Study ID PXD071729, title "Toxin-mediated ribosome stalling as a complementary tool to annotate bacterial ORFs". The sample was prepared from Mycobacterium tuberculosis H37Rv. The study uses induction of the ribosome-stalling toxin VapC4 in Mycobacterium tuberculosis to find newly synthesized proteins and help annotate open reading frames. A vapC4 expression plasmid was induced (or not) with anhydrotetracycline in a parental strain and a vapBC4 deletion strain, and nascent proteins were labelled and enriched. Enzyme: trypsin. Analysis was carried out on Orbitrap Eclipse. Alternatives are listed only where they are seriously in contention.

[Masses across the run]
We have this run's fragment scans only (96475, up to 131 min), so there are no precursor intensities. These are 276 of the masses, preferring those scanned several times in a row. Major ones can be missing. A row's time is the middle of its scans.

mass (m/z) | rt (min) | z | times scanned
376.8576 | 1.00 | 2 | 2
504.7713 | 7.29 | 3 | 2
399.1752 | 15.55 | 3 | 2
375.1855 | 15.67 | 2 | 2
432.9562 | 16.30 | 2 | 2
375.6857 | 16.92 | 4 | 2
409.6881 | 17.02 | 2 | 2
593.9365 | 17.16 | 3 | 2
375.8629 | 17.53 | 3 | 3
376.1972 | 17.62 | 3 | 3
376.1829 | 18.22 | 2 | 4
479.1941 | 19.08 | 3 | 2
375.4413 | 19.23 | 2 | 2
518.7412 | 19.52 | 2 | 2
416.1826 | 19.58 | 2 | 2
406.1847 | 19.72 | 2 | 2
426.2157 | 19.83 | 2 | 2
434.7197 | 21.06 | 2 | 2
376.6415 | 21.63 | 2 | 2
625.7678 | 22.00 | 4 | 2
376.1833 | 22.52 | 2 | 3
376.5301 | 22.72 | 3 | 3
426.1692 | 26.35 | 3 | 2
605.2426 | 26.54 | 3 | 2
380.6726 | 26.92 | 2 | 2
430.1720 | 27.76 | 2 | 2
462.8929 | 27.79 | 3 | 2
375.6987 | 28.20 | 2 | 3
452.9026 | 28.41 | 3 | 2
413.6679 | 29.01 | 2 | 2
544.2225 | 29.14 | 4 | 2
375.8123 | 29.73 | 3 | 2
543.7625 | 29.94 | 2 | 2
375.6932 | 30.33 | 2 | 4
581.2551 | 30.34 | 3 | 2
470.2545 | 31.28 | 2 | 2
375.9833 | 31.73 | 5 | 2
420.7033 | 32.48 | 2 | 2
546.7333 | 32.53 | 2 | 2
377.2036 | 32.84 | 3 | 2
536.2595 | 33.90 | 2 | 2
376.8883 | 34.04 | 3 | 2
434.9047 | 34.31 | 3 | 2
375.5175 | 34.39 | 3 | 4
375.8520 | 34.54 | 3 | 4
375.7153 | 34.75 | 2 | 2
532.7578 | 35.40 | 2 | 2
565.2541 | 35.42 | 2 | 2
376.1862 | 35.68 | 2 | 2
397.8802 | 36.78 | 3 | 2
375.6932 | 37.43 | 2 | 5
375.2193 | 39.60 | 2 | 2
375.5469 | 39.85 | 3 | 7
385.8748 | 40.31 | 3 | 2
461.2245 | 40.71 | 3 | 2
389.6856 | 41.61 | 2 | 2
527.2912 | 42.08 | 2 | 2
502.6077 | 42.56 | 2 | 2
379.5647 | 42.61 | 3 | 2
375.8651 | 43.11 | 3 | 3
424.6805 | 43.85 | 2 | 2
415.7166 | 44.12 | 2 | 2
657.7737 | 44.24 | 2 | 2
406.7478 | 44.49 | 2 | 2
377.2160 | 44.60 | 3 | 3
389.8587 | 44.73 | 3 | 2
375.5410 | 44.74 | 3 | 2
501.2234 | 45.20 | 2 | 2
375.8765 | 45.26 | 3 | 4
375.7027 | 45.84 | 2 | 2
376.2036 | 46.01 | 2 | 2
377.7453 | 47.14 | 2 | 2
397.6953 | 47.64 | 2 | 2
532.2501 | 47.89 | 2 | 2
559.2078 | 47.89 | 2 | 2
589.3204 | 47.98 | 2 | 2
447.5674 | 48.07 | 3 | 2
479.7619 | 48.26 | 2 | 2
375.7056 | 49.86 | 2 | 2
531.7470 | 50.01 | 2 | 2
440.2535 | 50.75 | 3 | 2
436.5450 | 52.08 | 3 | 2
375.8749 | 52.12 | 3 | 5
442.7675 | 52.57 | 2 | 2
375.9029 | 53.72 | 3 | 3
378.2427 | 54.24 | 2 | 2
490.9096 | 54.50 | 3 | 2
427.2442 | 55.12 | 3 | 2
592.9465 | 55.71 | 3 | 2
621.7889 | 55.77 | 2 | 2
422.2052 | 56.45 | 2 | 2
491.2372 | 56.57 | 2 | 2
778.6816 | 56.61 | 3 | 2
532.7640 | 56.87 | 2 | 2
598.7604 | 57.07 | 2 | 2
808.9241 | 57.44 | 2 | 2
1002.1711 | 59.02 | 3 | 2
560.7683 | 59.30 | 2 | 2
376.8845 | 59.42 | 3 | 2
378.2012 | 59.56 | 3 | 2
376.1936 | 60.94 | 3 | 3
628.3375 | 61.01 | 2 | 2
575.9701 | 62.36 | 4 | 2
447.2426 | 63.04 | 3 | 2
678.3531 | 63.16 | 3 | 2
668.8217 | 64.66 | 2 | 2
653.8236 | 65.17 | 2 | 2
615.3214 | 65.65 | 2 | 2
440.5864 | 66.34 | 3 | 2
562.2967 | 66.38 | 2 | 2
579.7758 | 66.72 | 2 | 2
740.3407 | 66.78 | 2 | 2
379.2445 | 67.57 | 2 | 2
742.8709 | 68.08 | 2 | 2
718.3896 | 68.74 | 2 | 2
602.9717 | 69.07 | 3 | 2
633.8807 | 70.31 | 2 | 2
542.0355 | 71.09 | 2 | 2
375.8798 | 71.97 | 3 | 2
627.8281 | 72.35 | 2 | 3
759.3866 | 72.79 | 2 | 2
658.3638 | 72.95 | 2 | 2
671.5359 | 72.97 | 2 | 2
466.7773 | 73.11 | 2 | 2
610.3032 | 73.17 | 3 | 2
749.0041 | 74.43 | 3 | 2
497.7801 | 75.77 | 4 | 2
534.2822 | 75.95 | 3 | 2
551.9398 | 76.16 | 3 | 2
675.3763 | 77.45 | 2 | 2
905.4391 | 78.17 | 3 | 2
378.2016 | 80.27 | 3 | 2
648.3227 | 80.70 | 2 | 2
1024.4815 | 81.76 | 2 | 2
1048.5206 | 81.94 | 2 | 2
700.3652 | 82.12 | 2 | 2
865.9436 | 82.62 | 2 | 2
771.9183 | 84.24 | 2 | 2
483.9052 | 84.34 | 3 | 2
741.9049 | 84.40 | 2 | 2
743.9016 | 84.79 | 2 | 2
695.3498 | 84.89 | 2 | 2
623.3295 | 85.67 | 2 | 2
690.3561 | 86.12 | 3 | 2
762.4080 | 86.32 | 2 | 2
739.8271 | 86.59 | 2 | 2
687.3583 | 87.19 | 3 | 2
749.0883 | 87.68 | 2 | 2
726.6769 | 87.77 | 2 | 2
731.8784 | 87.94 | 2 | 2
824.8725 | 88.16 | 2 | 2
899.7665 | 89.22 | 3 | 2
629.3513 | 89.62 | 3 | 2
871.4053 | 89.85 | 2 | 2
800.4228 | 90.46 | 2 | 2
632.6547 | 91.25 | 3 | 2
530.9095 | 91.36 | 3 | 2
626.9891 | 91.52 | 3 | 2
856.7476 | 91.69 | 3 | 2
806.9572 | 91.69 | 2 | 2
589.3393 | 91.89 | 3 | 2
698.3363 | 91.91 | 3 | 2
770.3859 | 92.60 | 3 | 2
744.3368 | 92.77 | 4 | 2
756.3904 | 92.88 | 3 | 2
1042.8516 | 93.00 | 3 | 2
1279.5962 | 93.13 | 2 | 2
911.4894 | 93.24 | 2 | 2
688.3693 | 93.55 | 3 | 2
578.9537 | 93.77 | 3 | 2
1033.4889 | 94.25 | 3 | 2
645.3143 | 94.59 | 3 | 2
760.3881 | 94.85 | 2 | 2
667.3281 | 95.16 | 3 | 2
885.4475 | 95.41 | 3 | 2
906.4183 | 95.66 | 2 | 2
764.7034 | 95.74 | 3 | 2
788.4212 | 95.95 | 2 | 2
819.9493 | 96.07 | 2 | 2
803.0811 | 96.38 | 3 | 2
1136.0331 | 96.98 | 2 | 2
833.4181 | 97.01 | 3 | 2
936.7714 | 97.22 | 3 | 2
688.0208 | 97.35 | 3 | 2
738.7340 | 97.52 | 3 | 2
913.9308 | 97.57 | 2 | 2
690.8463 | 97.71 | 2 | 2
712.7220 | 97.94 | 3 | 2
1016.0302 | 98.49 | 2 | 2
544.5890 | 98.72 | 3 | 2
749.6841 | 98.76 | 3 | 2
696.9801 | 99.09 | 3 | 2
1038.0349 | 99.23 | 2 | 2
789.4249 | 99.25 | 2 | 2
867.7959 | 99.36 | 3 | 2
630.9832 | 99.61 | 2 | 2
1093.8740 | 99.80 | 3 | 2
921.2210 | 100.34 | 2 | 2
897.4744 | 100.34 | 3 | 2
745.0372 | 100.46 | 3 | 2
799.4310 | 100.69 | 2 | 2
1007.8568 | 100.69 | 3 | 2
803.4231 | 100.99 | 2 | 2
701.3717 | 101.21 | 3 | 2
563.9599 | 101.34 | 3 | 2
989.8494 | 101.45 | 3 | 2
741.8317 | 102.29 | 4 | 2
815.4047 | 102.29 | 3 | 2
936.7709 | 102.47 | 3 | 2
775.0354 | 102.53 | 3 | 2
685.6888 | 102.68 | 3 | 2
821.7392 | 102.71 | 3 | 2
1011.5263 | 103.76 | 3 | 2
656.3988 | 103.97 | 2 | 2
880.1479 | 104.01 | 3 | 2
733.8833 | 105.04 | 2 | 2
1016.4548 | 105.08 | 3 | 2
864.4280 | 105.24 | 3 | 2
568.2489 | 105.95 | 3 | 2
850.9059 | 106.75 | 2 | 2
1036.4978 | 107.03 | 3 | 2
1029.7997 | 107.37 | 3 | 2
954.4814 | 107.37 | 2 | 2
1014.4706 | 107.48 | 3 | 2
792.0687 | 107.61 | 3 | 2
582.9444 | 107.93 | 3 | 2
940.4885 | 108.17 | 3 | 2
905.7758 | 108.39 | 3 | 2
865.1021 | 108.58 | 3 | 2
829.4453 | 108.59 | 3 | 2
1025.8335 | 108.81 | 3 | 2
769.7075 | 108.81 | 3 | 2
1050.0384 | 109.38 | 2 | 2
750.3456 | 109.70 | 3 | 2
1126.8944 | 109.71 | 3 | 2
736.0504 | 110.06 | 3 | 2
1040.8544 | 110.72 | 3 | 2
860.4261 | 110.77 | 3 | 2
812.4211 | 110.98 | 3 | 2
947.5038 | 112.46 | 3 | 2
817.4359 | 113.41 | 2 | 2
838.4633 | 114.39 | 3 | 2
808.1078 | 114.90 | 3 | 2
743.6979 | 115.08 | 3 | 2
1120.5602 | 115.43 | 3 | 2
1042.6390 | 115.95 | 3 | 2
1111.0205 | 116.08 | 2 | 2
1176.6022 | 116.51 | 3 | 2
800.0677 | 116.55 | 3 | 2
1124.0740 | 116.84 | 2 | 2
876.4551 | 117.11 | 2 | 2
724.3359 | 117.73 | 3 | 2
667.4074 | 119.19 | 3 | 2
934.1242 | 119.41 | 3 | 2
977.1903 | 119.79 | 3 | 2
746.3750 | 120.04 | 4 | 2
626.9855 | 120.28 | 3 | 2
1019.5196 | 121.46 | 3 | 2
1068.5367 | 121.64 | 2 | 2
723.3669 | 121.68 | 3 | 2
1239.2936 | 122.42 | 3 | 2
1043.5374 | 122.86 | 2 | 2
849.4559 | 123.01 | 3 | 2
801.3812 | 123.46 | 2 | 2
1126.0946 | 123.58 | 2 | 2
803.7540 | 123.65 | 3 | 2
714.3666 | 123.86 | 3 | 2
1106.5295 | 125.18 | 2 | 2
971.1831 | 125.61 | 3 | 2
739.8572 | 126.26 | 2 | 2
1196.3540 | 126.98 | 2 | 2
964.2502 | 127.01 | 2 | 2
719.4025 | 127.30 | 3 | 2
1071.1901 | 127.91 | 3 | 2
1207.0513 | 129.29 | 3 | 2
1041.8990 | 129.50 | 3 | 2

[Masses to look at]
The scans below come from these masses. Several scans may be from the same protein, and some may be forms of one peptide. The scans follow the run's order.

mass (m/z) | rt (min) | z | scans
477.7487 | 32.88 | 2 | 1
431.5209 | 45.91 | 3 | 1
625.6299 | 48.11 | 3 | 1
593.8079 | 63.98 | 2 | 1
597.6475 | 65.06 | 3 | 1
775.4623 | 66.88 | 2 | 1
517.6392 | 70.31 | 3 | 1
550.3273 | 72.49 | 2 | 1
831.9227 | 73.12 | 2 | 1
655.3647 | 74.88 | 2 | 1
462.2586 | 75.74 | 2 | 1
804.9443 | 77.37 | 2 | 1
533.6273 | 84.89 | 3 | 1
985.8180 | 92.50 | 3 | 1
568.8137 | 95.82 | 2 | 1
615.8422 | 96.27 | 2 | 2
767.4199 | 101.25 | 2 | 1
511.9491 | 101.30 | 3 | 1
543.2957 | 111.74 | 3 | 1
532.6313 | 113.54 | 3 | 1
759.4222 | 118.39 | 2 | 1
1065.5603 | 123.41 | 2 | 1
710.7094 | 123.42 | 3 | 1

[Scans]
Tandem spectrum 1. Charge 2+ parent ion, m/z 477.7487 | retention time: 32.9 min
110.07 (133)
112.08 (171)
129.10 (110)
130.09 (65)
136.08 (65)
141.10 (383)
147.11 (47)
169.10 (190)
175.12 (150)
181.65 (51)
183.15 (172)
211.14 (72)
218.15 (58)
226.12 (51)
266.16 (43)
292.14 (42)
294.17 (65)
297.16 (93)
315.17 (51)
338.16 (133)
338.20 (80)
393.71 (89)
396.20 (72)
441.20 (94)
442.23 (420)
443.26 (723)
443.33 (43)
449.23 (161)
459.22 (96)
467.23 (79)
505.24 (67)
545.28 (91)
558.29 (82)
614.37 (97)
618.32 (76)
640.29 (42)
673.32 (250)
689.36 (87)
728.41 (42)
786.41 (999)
Fragment ions: 147.11 [y_1] | 218.15 [y_2] | 443.26 [y_5] | 558.29 [y_6] | 673.32 [y_7] | 786.41 [y_8] | 393.71 [y_8 2+] | 442.23 [y_9 2+] | 169.10 [b_2] | 129.10 [y_1-H2O] | 130.09 [y_1-NH3] | 141.10 [a_2] | 183.15 [int PL-CO] | 211.14 [int PL] | 226.12 [int PGA] | 297.16 [int PGAA] | 441.20 [int PLDD]
Sequence: APLDDPGAAK [99%]

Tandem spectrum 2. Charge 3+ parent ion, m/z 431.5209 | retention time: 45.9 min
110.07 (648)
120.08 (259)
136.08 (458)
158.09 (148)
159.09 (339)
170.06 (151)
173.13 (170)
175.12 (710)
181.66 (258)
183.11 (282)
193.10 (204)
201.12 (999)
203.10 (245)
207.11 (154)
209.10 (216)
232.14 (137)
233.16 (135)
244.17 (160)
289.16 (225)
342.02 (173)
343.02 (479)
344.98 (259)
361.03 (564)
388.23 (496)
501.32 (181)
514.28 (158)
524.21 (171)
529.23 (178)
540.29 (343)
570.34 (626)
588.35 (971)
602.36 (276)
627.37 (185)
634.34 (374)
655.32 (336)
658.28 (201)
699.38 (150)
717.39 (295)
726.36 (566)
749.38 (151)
Fragment ions: 175.12 [y_1] | 232.14 [y_2] | 529.23 [y_4] | 658.28 [y_5] | 158.09 [y_1-NH3] | 524.21 [y_8-NH3 2+] | 201.12 [a_2] | 110.07 [Imm-H] | 136.08 [Imm-Y] | 159.09 [Imm-W]
Sequence: EVWGYEC[Carbamidomethyl]HGR [90%]

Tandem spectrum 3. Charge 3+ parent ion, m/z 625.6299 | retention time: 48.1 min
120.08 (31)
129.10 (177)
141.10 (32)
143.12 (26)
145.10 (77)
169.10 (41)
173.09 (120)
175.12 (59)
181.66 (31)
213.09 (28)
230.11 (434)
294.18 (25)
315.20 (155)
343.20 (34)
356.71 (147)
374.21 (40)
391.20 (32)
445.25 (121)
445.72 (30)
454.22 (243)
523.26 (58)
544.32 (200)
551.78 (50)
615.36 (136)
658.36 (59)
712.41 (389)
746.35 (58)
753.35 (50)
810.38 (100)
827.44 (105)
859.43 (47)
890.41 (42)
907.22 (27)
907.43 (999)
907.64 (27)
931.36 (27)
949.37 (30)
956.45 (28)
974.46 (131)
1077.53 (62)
Fragment ions: 175.12 [y_1] | 374.21 [y_3] | 445.25 [y_4] | 544.32 [y_5] | 615.36 [y_6] | 712.41 [y_7] | 356.71 [y_7 2+] | 827.44 [y_8] | 949.37 [b_10] | 931.36 [b_10-H2O] | 230.11 [int AAS]
Sequence: GAASSEESTEVDPAVAQAR [90%]
Another precursor seems to contribute: FKDLGEEHFK [z=2] - 294.18 [y_2] | 391.20 [b_3] | 746.35 [y_6] | 859.43 [y_7] | 956.45 [b_8] | 974.46 [y_8]

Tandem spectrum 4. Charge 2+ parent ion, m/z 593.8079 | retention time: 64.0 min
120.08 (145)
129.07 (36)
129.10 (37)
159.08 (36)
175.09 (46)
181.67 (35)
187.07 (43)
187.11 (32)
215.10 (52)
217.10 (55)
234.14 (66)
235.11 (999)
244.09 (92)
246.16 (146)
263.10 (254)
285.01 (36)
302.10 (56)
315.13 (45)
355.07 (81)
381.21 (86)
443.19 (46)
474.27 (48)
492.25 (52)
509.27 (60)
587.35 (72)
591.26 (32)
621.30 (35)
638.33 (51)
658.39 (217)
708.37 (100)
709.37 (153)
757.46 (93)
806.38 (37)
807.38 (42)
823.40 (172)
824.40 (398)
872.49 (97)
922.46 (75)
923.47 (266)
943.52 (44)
Fragment ions: 246.16 [y_2] | 474.27 [y_4] | 587.35 [y_5] | 658.39 [y_6] | 757.46 [y_7] | 872.49 [y_8] | 943.52 [y_9] | 129.07 [b_2] | 244.09 [b_3] | 315.13 [b_4]
Sequence: GADADVAIIDAR [99%]
Another precursor seems to contribute: DFVDAQQFSK [z=2] - 234.14 [y_2] | 263.10 [b_2] | 381.21 [y_3] | 509.27 [y_4] | 708.37 [y_6] | 823.40 [y_7] | 922.46 [y_8]

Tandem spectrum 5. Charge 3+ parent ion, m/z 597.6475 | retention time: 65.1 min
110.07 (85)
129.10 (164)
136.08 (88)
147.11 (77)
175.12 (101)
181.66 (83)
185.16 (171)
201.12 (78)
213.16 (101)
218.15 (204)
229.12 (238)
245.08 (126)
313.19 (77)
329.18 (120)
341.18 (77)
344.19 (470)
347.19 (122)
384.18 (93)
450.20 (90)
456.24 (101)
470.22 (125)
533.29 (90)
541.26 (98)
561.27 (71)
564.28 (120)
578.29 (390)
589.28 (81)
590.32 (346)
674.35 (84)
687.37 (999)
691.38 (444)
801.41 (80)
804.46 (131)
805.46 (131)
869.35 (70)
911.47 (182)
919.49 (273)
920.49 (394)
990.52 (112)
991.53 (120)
Fragment ions: 147.11 [y_1] | 218.15 [y_2] | 347.19 [y_3] | 533.29 [y_5] | 590.32 [y_6] | 687.37 [y_7] | 344.19 [y_7 2+] | 801.41 [y_8] | 578.29 [b_5] | 691.38 [b_6] | 804.46 [b_7] | 919.49 [b_8] | 990.52 [b_9] | 129.10 [y_1-H2O] | 201.12 [y_2-NH3] | 329.18 [y_3-H2O] | 561.27 [b_5-NH3] | 674.35 [b_6-NH3] | 229.12 [int LD] | 313.19 [int QAI] | 341.18 [int PGSV] | 450.20 [int SYQA] | 470.22 [int PGSVE] | 541.26 [int PGSVEA] | 136.08 [Imm-Y] | 805.46 [b_7 isotope] | 991.53 [b_9 isotope]
Sequence: KSYQAILDANPGSVEAK [99%]

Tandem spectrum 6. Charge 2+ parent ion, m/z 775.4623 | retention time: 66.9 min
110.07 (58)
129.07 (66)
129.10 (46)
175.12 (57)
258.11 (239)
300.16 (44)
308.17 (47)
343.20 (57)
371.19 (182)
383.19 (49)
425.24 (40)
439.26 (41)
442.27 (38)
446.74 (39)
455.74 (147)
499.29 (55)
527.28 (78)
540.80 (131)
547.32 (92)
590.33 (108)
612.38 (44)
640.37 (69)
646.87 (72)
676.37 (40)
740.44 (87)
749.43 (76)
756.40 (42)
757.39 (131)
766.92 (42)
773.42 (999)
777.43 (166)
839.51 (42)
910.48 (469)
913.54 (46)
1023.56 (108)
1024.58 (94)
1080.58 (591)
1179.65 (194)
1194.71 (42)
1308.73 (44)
Fragment ions: 175.12 [y_1] | 740.44 [y_8] | 839.51 [y_9] | 1024.58 [y_11] | 1194.71 [y_13] | 1308.73 [y_14] | 640.37 [b_6]
Sequence: LKNGLNAVGVAPIAGR [90%]
Another precursor seems to contribute: AGELVGLHPEATISR [z=2] - 129.07 [b_2] | 258.11 [b_3] | 371.19 [b_4] | 527.28 [b_6] | 547.32 [y_5] | 676.37 [y_6] | 773.42 [y_7] | 777.43 [b_8] | 910.48 [y_8] | 1023.56 [y_9] | 1080.58 [y_10] | 1179.65 [y_11]

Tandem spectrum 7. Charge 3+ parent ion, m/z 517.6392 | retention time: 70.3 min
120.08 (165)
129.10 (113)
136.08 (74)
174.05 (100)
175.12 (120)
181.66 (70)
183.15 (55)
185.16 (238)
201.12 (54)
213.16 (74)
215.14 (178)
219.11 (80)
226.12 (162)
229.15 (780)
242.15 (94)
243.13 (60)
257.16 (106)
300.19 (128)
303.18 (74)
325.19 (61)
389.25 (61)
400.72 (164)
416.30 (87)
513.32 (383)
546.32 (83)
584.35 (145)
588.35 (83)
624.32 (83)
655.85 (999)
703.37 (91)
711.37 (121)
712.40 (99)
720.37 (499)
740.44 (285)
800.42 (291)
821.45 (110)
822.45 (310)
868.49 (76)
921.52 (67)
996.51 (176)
Fragment ions: 175.12 [y_1] | 303.18 [y_3] | 513.32 [y_5] | 257.16 [y_5 2+] | 584.35 [y_6] | 740.44 [y_8] | 712.40 [b_7] | 868.49 [b_9]
Sequence: LKN[Deamidated]GLNAVGVAPIAGR [70%]; LKNGLN[Deamidated]AVGVAPIAGR [15%]

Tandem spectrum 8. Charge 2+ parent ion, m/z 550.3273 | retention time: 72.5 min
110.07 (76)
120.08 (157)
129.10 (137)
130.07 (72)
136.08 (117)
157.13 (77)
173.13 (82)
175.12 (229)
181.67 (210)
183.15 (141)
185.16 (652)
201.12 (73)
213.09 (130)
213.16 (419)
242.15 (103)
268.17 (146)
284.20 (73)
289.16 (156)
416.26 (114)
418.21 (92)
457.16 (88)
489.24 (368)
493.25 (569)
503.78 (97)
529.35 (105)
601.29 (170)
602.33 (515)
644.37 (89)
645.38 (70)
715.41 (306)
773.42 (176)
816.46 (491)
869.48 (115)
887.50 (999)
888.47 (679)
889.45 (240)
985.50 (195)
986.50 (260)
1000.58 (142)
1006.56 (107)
Fragment ions: 175.12 [y_1] | 289.16 [y_2] | 418.21 [y_3] | 489.24 [y_4] | 602.33 [y_5] | 715.41 [y_6] | 816.46 [y_7] | 887.50 [y_8] | 1000.58 [y_9] | 213.16 [b_2] | 284.20 [b_3] | 869.48 [y_8-H2O] | 185.16 [a_2]
Sequence: VLATLLAENR [99%]
Another precursor seems to contribute: IPDEDLAGLR [z=2] - 416.26 [y_4] | 529.35 [y_5] | 644.37 [y_6] | 773.42 [y_7] | 985.50 [y_9]

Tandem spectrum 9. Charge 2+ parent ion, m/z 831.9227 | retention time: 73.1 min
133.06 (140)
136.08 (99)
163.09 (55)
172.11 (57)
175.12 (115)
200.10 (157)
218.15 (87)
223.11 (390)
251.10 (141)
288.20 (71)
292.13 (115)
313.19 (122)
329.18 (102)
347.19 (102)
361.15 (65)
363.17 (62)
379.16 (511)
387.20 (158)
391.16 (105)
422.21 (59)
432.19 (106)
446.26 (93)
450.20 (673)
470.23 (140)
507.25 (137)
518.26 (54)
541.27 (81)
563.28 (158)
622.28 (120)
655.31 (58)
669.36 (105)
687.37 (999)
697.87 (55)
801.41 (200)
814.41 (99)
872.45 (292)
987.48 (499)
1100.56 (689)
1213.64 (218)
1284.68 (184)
Against scan 5, the neutral mass is about 128.09 Da lighter. Shared peaks include scan 5's y_2, y_3, y_7 and y_8. Moved by the same mass: that scan's b_5 to 450.20 (b_4 here), b_6 to 563.28 (b_5 here).
Fragment ions: 218.15 [y_2] | 347.19 [y_3] | 446.26 [y_4] | 687.37 [y_7] | 801.41 [y_8] | 872.45 [y_9] | 987.48 [y_10] | 1100.56 [y_11] | 1213.64 [y_12] | 1284.68 [y_13] | 251.10 [b_2] | 379.16 [b_3] | 450.20 [b_4] | 563.28 [b_5] | 329.18 [y_3-H2O] | 669.36 [y_7-H2O] | 697.87 [y_14-H2O 2+] | 361.15 [b_3-H2O] | 432.19 [b_4-H2O] | 223.11 [a_2] | 422.21 [a_4] | 172.11 [int QA-CO] | 200.10 [int QA] | 292.13 [int YQ] | 313.19 [int QAI] | 363.17 [int YQA] | 470.23 [int PGSVE] | 541.27 [int PGSVEA] | 136.08 [Imm-Y]
Sequence: SYQAILDANPGSVEAK [99%]

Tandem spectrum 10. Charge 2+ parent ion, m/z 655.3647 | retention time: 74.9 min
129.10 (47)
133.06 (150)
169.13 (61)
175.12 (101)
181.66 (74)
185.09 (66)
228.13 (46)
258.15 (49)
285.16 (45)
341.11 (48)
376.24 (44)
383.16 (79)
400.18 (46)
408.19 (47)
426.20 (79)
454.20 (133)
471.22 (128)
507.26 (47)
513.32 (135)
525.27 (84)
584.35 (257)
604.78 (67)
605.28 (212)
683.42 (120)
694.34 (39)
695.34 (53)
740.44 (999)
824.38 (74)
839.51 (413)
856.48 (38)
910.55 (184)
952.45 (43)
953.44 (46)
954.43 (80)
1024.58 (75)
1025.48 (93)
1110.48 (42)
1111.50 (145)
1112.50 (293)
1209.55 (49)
Compared with scan 6, the neutral mass is about 240.20 Da lighter. The peaks in common include that scan's y_1, y_8, y_9 and y_11.
Fragment ions: 175.12 [y_1] | 513.32 [y_5] | 584.35 [y_6] | 683.42 [y_7] | 740.44 [y_8] | 839.51 [y_9] | 910.55 [y_10] | 1024.58 [y_11] | 400.18 [b_4] | 471.22 [b_5] | 383.16 [b_4-NH3] | 454.20 [b_5-NH3] | 258.15 [a_3] | 228.13 [int LN] | 285.16 [int GLN]
Sequence: N[Deamidated]GLNAVGVAPIAGR [85%]; NGLN[Deamidated]AVGVAPIAGR [10%]

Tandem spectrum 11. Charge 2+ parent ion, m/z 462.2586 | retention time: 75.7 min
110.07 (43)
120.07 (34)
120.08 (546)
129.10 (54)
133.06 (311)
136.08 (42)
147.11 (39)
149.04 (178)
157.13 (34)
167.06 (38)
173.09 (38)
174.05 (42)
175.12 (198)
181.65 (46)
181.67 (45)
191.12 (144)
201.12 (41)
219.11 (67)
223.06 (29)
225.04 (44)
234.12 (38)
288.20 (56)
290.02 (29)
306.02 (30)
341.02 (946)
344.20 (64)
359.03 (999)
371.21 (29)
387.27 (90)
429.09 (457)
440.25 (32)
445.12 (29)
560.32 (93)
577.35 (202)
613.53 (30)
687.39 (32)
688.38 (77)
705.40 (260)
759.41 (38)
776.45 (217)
Fragment ions: 175.12 [y_1] | 288.20 [y_2] | 387.27 [y_3] | 577.35 [y_4] | 705.40 [y_5] | 776.45 [y_6] | 219.11 [b_2] | 560.32 [y_4-NH3] | 688.38 [y_5-NH3] | 759.41 [y_6-NH3] | 191.12 [a_2] | 120.08 [Imm-F]
Sequence: FAQW[Trp->Kynurenin]VIR [90%]

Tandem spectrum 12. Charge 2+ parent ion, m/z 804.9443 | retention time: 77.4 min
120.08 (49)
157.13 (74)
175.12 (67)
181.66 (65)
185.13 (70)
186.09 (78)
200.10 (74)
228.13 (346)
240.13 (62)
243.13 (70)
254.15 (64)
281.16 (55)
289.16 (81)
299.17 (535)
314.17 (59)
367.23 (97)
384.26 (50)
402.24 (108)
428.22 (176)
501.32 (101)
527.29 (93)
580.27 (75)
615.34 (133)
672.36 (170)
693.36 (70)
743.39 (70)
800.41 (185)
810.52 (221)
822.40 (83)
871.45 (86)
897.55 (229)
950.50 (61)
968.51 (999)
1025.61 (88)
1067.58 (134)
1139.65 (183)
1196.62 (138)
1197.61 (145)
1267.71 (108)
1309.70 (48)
Fragment ions: 615.34 [y_5] | 672.36 [y_6] | 743.39 [y_7] | 800.41 [y_8] | 871.45 [y_9] | 968.51 [y_10] | 1067.58 [y_11] | 1196.62 [y_12] | 1309.70 [y_13] | 228.13 [b_2] | 299.17 [b_3] | 950.50 [y_10-H2O] | 281.16 [b_3-H2O] | 157.13 [int AI-CO] | 185.13 [int AI] | 186.09 [int NA] | 200.10 [int AGA] | 243.13 [int IE] | 314.17 [int AIE] | 428.22 [int NAIE] | 1197.61 [y_12 isotope]
Sequence: INAIEVPAGAGPELEK picked at isotope +1 [90%]

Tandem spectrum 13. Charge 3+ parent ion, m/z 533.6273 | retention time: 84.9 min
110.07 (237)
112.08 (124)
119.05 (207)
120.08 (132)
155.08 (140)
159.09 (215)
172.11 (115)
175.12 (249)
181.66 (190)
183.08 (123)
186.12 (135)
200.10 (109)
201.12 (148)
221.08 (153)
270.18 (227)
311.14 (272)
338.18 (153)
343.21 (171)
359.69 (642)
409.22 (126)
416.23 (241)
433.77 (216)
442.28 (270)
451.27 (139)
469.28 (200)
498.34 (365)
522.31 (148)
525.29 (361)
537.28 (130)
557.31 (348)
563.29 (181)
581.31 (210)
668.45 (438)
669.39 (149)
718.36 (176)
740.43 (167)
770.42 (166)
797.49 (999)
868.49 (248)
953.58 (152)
Fragment ions: 175.12 [y_1] | 343.21 [y_3] | 172.11 [y_3 2+] | 442.28 [y_4] | 557.31 [y_5] | 770.42 [y_7] | 186.12 [b_2] | 159.09 [Imm-W]
Sequence: GKWSLASVNVDVAPR [90%]
Another precursor seems to contribute: QAGAASLHLSL [z=2] - 200.10 [b_2] | 469.28 [y_4] | 669.39 [y_6] | 740.43 [y_7] | 868.49 [y_9]

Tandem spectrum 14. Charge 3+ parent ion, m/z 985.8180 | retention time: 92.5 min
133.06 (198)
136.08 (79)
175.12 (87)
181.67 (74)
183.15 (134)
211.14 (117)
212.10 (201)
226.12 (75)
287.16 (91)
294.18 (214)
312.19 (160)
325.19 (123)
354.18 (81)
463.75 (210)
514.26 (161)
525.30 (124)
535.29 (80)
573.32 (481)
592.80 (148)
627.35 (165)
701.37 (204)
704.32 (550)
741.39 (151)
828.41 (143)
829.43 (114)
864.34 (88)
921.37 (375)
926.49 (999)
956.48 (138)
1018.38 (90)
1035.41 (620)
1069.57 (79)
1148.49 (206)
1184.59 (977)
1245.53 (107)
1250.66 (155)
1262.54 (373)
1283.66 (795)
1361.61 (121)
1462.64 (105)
Fragment ions: 175.12 [y_1] | 704.32 [y_6] | 864.34 [y_7] | 921.37 [y_8] | 1035.41 [y_9] | 1148.49 [y_10] | 1262.54 [y_11] | 1361.61 [y_12] | 1462.64 [y_13] | 514.26 [b_4] | 627.35 [b_5] | 741.39 [b_6] | 956.48 [b_8] | 1069.57 [b_9] | 535.29 [b_9 2+] | 1184.59 [b_10] | 592.80 [b_10 2+] | 1283.66 [b_11] | 1018.38 [y_9-NH3] | 1245.53 [y_11-NH3] | 183.15 [int PI-CO] | 211.14 [int PI] | 212.10 [int PN] | 294.18 [int PIT-H2O] | 312.19 [int PIT] | 525.30 [int PITVN]
Sequence: RLEDINSQLDVPITVNINGC[Carbamidomethyl]PNSC[Carbamidomethyl]AR [99%]

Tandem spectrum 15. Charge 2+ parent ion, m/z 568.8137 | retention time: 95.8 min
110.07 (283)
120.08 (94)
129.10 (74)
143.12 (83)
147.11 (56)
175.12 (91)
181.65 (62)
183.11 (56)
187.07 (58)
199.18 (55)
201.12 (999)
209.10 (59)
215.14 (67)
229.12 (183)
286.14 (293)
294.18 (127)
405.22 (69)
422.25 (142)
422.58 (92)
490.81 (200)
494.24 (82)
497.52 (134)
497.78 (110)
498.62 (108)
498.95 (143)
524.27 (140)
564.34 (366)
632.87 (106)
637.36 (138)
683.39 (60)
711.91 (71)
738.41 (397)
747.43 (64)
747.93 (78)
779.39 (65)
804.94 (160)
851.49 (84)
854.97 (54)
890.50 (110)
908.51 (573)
Fragment ions: 147.11 [y_1] | 294.18 [y_2] | 524.27 [y_4] | 637.36 [y_5] | 738.41 [y_6] | 851.49 [y_7] | 908.51 [y_8] | 229.12 [b_2] | 286.14 [b_3] | 129.10 [y_1-H2O] | 405.22 [y_3-H2O] | 890.50 [y_8-H2O] | 201.12 [a_2] | 215.14 [int LT] | 120.08 [Imm-F]
Sequence: DLGLTLTEFK [99%]

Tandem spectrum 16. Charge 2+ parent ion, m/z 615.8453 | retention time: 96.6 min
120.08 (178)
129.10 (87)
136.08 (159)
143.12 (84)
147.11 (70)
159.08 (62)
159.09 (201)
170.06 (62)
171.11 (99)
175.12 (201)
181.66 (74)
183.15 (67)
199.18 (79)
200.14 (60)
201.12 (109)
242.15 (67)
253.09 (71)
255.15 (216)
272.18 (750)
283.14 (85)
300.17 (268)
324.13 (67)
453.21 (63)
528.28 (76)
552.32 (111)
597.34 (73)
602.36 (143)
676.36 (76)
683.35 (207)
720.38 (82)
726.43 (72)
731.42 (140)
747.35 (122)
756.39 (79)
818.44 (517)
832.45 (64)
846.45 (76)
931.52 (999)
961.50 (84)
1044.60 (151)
Fragment ions: 175.12 [y_1] | 602.36 [y_5] | 818.44 [y_7] | 931.52 [y_8] | 1044.60 [y_9] | 300.17 [b_2] | 272.18 [a_2] | 201.12 [int IS] | 159.09 [Imm-W]
Sequence: WIISESILNR [99%]

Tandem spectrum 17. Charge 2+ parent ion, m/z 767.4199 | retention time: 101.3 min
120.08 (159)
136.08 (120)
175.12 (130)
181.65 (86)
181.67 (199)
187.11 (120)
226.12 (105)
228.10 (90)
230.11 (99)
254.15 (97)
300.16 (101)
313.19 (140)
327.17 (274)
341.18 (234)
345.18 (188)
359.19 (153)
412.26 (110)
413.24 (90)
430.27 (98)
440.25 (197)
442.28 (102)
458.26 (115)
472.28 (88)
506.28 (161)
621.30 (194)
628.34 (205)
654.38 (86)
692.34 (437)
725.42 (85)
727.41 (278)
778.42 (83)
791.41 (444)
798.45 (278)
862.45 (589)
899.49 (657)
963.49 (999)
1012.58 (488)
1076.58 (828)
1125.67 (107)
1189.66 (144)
Fragment ions: 175.12 [y_1] | 506.28 [y_4] | 621.30 [y_5] | 692.34 [y_6] | 791.41 [y_7] | 862.45 [y_8] | 963.49 [y_9] | 1076.58 [y_10] | 1189.66 [y_11] | 187.11 [b_2] | 345.18 [b_4] | 458.26 [b_5] | 442.28 [y_4-CH4SO] | 628.34 [y_6-CH4SO] | 727.41 [y_7-CH4SO] | 798.45 [y_8-CH4SO] | 899.49 [y_9-CH4SO] | 1012.58 [y_10-CH4SO] | 1125.67 [y_11-CH4SO] | 226.12 [b_3-H2O] | 327.17 [b_4-H2O] | 440.25 [b_5-H2O] | 725.42 [b_8-H2O] | 430.27 [a_5] | 300.16 [int ADL] | 359.19 [int SGTI]
Sequence: VSGTILTAVADLM[Oxidation]AR [99%]

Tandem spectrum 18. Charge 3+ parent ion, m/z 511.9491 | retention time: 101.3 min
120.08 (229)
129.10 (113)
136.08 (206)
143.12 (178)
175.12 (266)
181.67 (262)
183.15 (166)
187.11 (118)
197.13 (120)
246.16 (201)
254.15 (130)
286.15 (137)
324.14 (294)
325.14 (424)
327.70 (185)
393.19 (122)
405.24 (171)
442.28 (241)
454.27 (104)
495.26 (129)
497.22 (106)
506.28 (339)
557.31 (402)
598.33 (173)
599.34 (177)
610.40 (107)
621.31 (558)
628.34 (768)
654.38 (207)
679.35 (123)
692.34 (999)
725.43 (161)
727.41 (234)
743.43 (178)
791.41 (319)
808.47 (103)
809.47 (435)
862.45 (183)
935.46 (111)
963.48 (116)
The same neutral mass as scan 17, at another charge and at about the same time. Shared peaks include scan 17's b_2, y_1, y_4, y_5, y_6, y_7 and y_8.
Fragment ions: 175.12 [y_1] | 246.16 [y_2] | 393.19 [y_3] | 506.28 [y_4] | 621.31 [y_5] | 692.34 [y_6] | 791.41 [y_7] | 862.45 [y_8] | 187.11 [b_2] | 743.43 [b_8] | 442.28 [y_4-CH4SO] | 557.31 [y_5-CH4SO] | 628.34 [y_6-CH4SO] | 727.41 [y_7-CH4SO] | 654.38 [b_7-H2O] | 725.43 [b_8-H2O]
Sequence: VSGTILTAVADLM[Oxidation]AR [99%]

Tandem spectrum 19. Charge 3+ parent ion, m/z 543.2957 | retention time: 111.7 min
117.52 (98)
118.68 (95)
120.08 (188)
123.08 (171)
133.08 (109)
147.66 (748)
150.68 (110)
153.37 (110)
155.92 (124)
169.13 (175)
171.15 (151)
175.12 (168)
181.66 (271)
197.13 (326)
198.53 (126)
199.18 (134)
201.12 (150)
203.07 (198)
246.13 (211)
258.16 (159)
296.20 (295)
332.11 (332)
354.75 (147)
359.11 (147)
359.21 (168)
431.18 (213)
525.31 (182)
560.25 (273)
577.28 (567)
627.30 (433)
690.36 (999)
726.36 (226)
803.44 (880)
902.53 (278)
Fragment ions: 175.12 [y_1] | 359.21 [y_3] | 577.28 [y_4] | 690.36 [y_5] | 803.44 [y_6] | 203.07 [b_2] | 332.11 [b_3] | 431.18 [b_4] | 627.30 [b_6] | 726.36 [b_7] | 560.25 [y_4-NH3] | 169.13 [int VP-CO] | 197.13 [int VP] | 296.20 [int VPV]
Sequence: SDEVPVVVLLW[Dioxidation]SPR [90%]

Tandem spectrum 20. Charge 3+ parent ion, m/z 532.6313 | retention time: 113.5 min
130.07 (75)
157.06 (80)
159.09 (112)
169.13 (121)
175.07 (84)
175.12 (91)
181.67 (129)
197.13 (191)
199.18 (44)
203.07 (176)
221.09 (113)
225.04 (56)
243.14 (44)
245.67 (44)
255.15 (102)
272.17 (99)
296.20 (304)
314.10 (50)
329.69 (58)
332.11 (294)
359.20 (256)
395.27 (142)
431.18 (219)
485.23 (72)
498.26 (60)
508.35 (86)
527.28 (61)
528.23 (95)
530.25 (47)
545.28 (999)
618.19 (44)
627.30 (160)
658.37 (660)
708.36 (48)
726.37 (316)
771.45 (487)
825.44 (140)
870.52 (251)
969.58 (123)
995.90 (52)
Relative to scan 19, the neutral mass is about 31.99 Da lighter. Recurring here: that scan's b_2, b_3, b_4, b_6, b_7, y_1 and y_3. Shifted by that mass: scan 19's y_4 to 545.28, y_5 to 658.37, y_6 to 771.45.
Fragment ions: 175.12 [y_1] | 272.17 [y_2] | 359.20 [y_3] | 545.28 [y_4] | 658.37 [y_5] | 329.69 [y_5 2+] | 771.45 [y_6] | 870.52 [y_7] | 969.58 [y_8] | 203.07 [b_2] | 332.11 [b_3] | 431.18 [b_4] | 528.23 [b_5] | 627.30 [b_6] | 726.37 [b_7] | 825.44 [b_8] | 255.15 [y_2-NH3] | 527.28 [y_4-H2O] | 314.10 [b_3-H2O] | 708.36 [b_7-H2O] | 175.07 [a_2] | 169.13 [int VP-CO] | 197.13 [int VP] | 296.20 [int VPV] | 395.27 [int VPVV] | 508.35 [int PVVVL] | 159.09 [Imm-W]
Sequence: SDEVPVVVLLWSPR [99%]

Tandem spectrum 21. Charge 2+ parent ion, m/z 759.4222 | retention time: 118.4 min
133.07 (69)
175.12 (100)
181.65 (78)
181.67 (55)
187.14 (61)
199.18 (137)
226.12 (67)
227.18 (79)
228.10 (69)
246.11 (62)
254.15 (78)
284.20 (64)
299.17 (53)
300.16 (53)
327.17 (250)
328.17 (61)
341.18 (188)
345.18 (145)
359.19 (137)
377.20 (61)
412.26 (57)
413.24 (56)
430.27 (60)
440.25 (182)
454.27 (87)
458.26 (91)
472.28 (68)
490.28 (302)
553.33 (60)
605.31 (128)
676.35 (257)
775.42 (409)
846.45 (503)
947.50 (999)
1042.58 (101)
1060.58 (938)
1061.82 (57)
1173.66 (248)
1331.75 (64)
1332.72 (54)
Relative to scan 17, the neutral mass is about 16.00 Da lighter. Shared peaks include that scan's b_4, b_5 and y_1. Shifted by that mass: that scan's y_4 to 490.28, y_5 to 605.31, y_6 to 676.35, y_7 to 775.42, y_8 to 846.45.
Fragment ions: 175.12 [y_1] | 377.20 [y_3] | 490.28 [y_4] | 605.31 [y_5] | 676.35 [y_6] | 775.42 [y_7] | 846.45 [y_8] | 947.50 [y_9] | 1060.58 [y_10] | 1173.66 [y_11] | 1331.75 [y_13] | 345.18 [b_4] | 458.26 [b_5] | 1042.58 [y_10-H2O] | 226.12 [b_3-H2O] | 327.17 [b_4-H2O] | 440.25 [b_5-H2O] | 553.33 [b_6-H2O] | 430.27 [a_5] | 199.18 [int IL-CO] | 227.18 [int IL] | 228.10 [int SGT-H2O] | 246.11 [int SGT] | 300.16 [int ADL] | 359.19 [int SGTI]
Sequence: VSGTILTAVADLMAR [99%]

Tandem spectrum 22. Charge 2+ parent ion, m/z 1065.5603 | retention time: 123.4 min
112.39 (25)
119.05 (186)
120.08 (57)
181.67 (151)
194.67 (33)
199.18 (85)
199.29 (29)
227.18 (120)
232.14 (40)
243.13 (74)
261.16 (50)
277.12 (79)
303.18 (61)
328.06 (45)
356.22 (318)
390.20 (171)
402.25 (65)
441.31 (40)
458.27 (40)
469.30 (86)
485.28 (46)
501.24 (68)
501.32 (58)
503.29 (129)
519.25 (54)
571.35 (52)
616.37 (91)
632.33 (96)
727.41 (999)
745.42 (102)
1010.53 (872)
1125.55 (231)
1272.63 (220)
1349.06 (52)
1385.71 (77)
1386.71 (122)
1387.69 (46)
Fragment ions: 232.14 [y_2] | 303.18 [y_3] | 402.25 [y_4] | 501.32 [y_5] | 727.41 [y_7] | 1010.53 [y_10] | 1125.55 [y_11] | 1272.63 [y_12] | 1385.71 [y_13] | 227.18 [b_2] | 356.22 [b_3] | 469.30 [b_4] | 616.37 [b_5] | 745.42 [b_6] | 199.18 [a_2] | 441.31 [a_4] | 243.13 [int IE] | 261.16 [int LF] | 277.12 [int FE] | 390.20 [int ELF] | 503.29 [int IELF] | 519.25 [int ELFE] | 120.08 [Imm-F] | 1386.71 [y_13 isotope]
Sequence: LIELFELFDPADPEVVAGR [99%]

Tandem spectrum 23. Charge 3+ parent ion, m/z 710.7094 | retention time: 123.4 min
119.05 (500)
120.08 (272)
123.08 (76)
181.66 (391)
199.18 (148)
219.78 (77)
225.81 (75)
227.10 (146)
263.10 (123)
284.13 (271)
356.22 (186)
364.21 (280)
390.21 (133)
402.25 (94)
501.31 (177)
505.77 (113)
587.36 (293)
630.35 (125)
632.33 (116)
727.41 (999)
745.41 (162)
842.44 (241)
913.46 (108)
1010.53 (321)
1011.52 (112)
Same neutral mass as scan 22, in a different charge state and at about the same time. Recurring here: that scan's b_3, b_6, y_4, y_5, y_7 and y_10.
Fragment ions: 402.25 [y_4] | 501.31 [y_5] | 630.35 [y_6] | 727.41 [y_7] | 364.21 [y_7 2+] | 842.44 [y_8] | 913.46 [y_9] | 1010.53 [y_10] | 505.77 [y_10 2+] | 356.22 [b_3] | 745.41 [b_6] | 199.18 [a_2] | 227.10 [int PE] | 263.10 [int FD] | 284.13 [int DPA] | 120.08 [Imm-F]
Sequence: LIELFELFDPADPEVVAGR [99%]

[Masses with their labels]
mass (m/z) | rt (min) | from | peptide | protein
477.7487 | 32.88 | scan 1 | APLDDPGAAK | Probable transcriptional regulatory protein (I6X5M3)
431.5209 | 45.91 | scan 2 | EVWGYEC[Carbamidomethyl]HGR | Probable transcriptional regulatory protein (I6X5M3)
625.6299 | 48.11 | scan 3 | GAASSEESTEVDPAVAQAR | Rv1324
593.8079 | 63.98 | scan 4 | GADADVAIIDAR | Probable transcriptional regulatory protein (I6X5M3)
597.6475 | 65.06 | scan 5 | KSYQAILDANPGSVEAK | Rv1324
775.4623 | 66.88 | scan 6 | LKNGLNAVGVAPIAGR | sir
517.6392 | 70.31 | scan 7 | LKN[Deamidated]GLNAVGVAPIAGR (site uncertain) | sir
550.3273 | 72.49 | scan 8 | VLATLLAENR | Possible conserved transmembrane protein (I6Y3V3)
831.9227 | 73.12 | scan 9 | SYQAILDANPGSVEAK | Rv1324
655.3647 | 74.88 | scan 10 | N[Deamidated]GLNAVGVAPIAGR (site uncertain) | sir
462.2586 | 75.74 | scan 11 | FAQW[Trp->Kynurenin]VIR | sir
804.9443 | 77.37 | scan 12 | INAIEVPAGAGPELEK picked at isotope +1 | mhuD
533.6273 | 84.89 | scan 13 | GKWSLASVNVDVAPR | Rv1324
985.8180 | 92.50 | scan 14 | RLEDINSQLDVPITVNINGC[Carbamidomethyl]PNSC[Carbamidomethyl]AR | sir
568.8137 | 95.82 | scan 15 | DLGLTLTEFK | Probable transcriptional regulatory protein (I6X5M3)
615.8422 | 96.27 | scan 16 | WIISESILNR | Probable transcriptional regulatory protein (I6X5M3)
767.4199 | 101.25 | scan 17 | VSGTILTAVADLM[Oxidation]AR | sir
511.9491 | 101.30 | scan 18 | VSGTILTAVADLM[Oxidation]AR | sir
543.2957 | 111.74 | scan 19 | SDEVPVVVLLW[Dioxidation]SPR | Rv1324
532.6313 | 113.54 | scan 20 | SDEVPVVVLLWSPR | Rv1324
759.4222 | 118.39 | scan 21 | VSGTILTAVADLMAR | sir
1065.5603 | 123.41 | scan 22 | LIELFELFDPADPEVVAGR | Rv1324
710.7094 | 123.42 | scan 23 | LIELFELFDPADPEVVAGR | Rv1324

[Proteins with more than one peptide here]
- Scans 1, 2, 4, 15 and 16: 5 peptides of Probable transcriptional regulatory protein (Rv2884, I6X5M3). These scans cover residues 48-69, 161-170, 191-200 and 241-250 of its 252 residues.
- Scans 3, 5, 9, 13, 19, 20, 22 and 23: 6 peptides of Uncharacterized protein Rv1324 (Rv1324, P9WG61). These scans cover residues 61-74, 94-108, 159-177, 190-206 and 278-296 of its 304 residues.
- Scans 6, 7, 10, 11, 14, 17, 18 and 21: 5 peptides of Sulfite reductase [ferredoxin] (sir, P9WJ03). These scans cover residues 337-367, 444-469 and 542-548 of its 555 residues.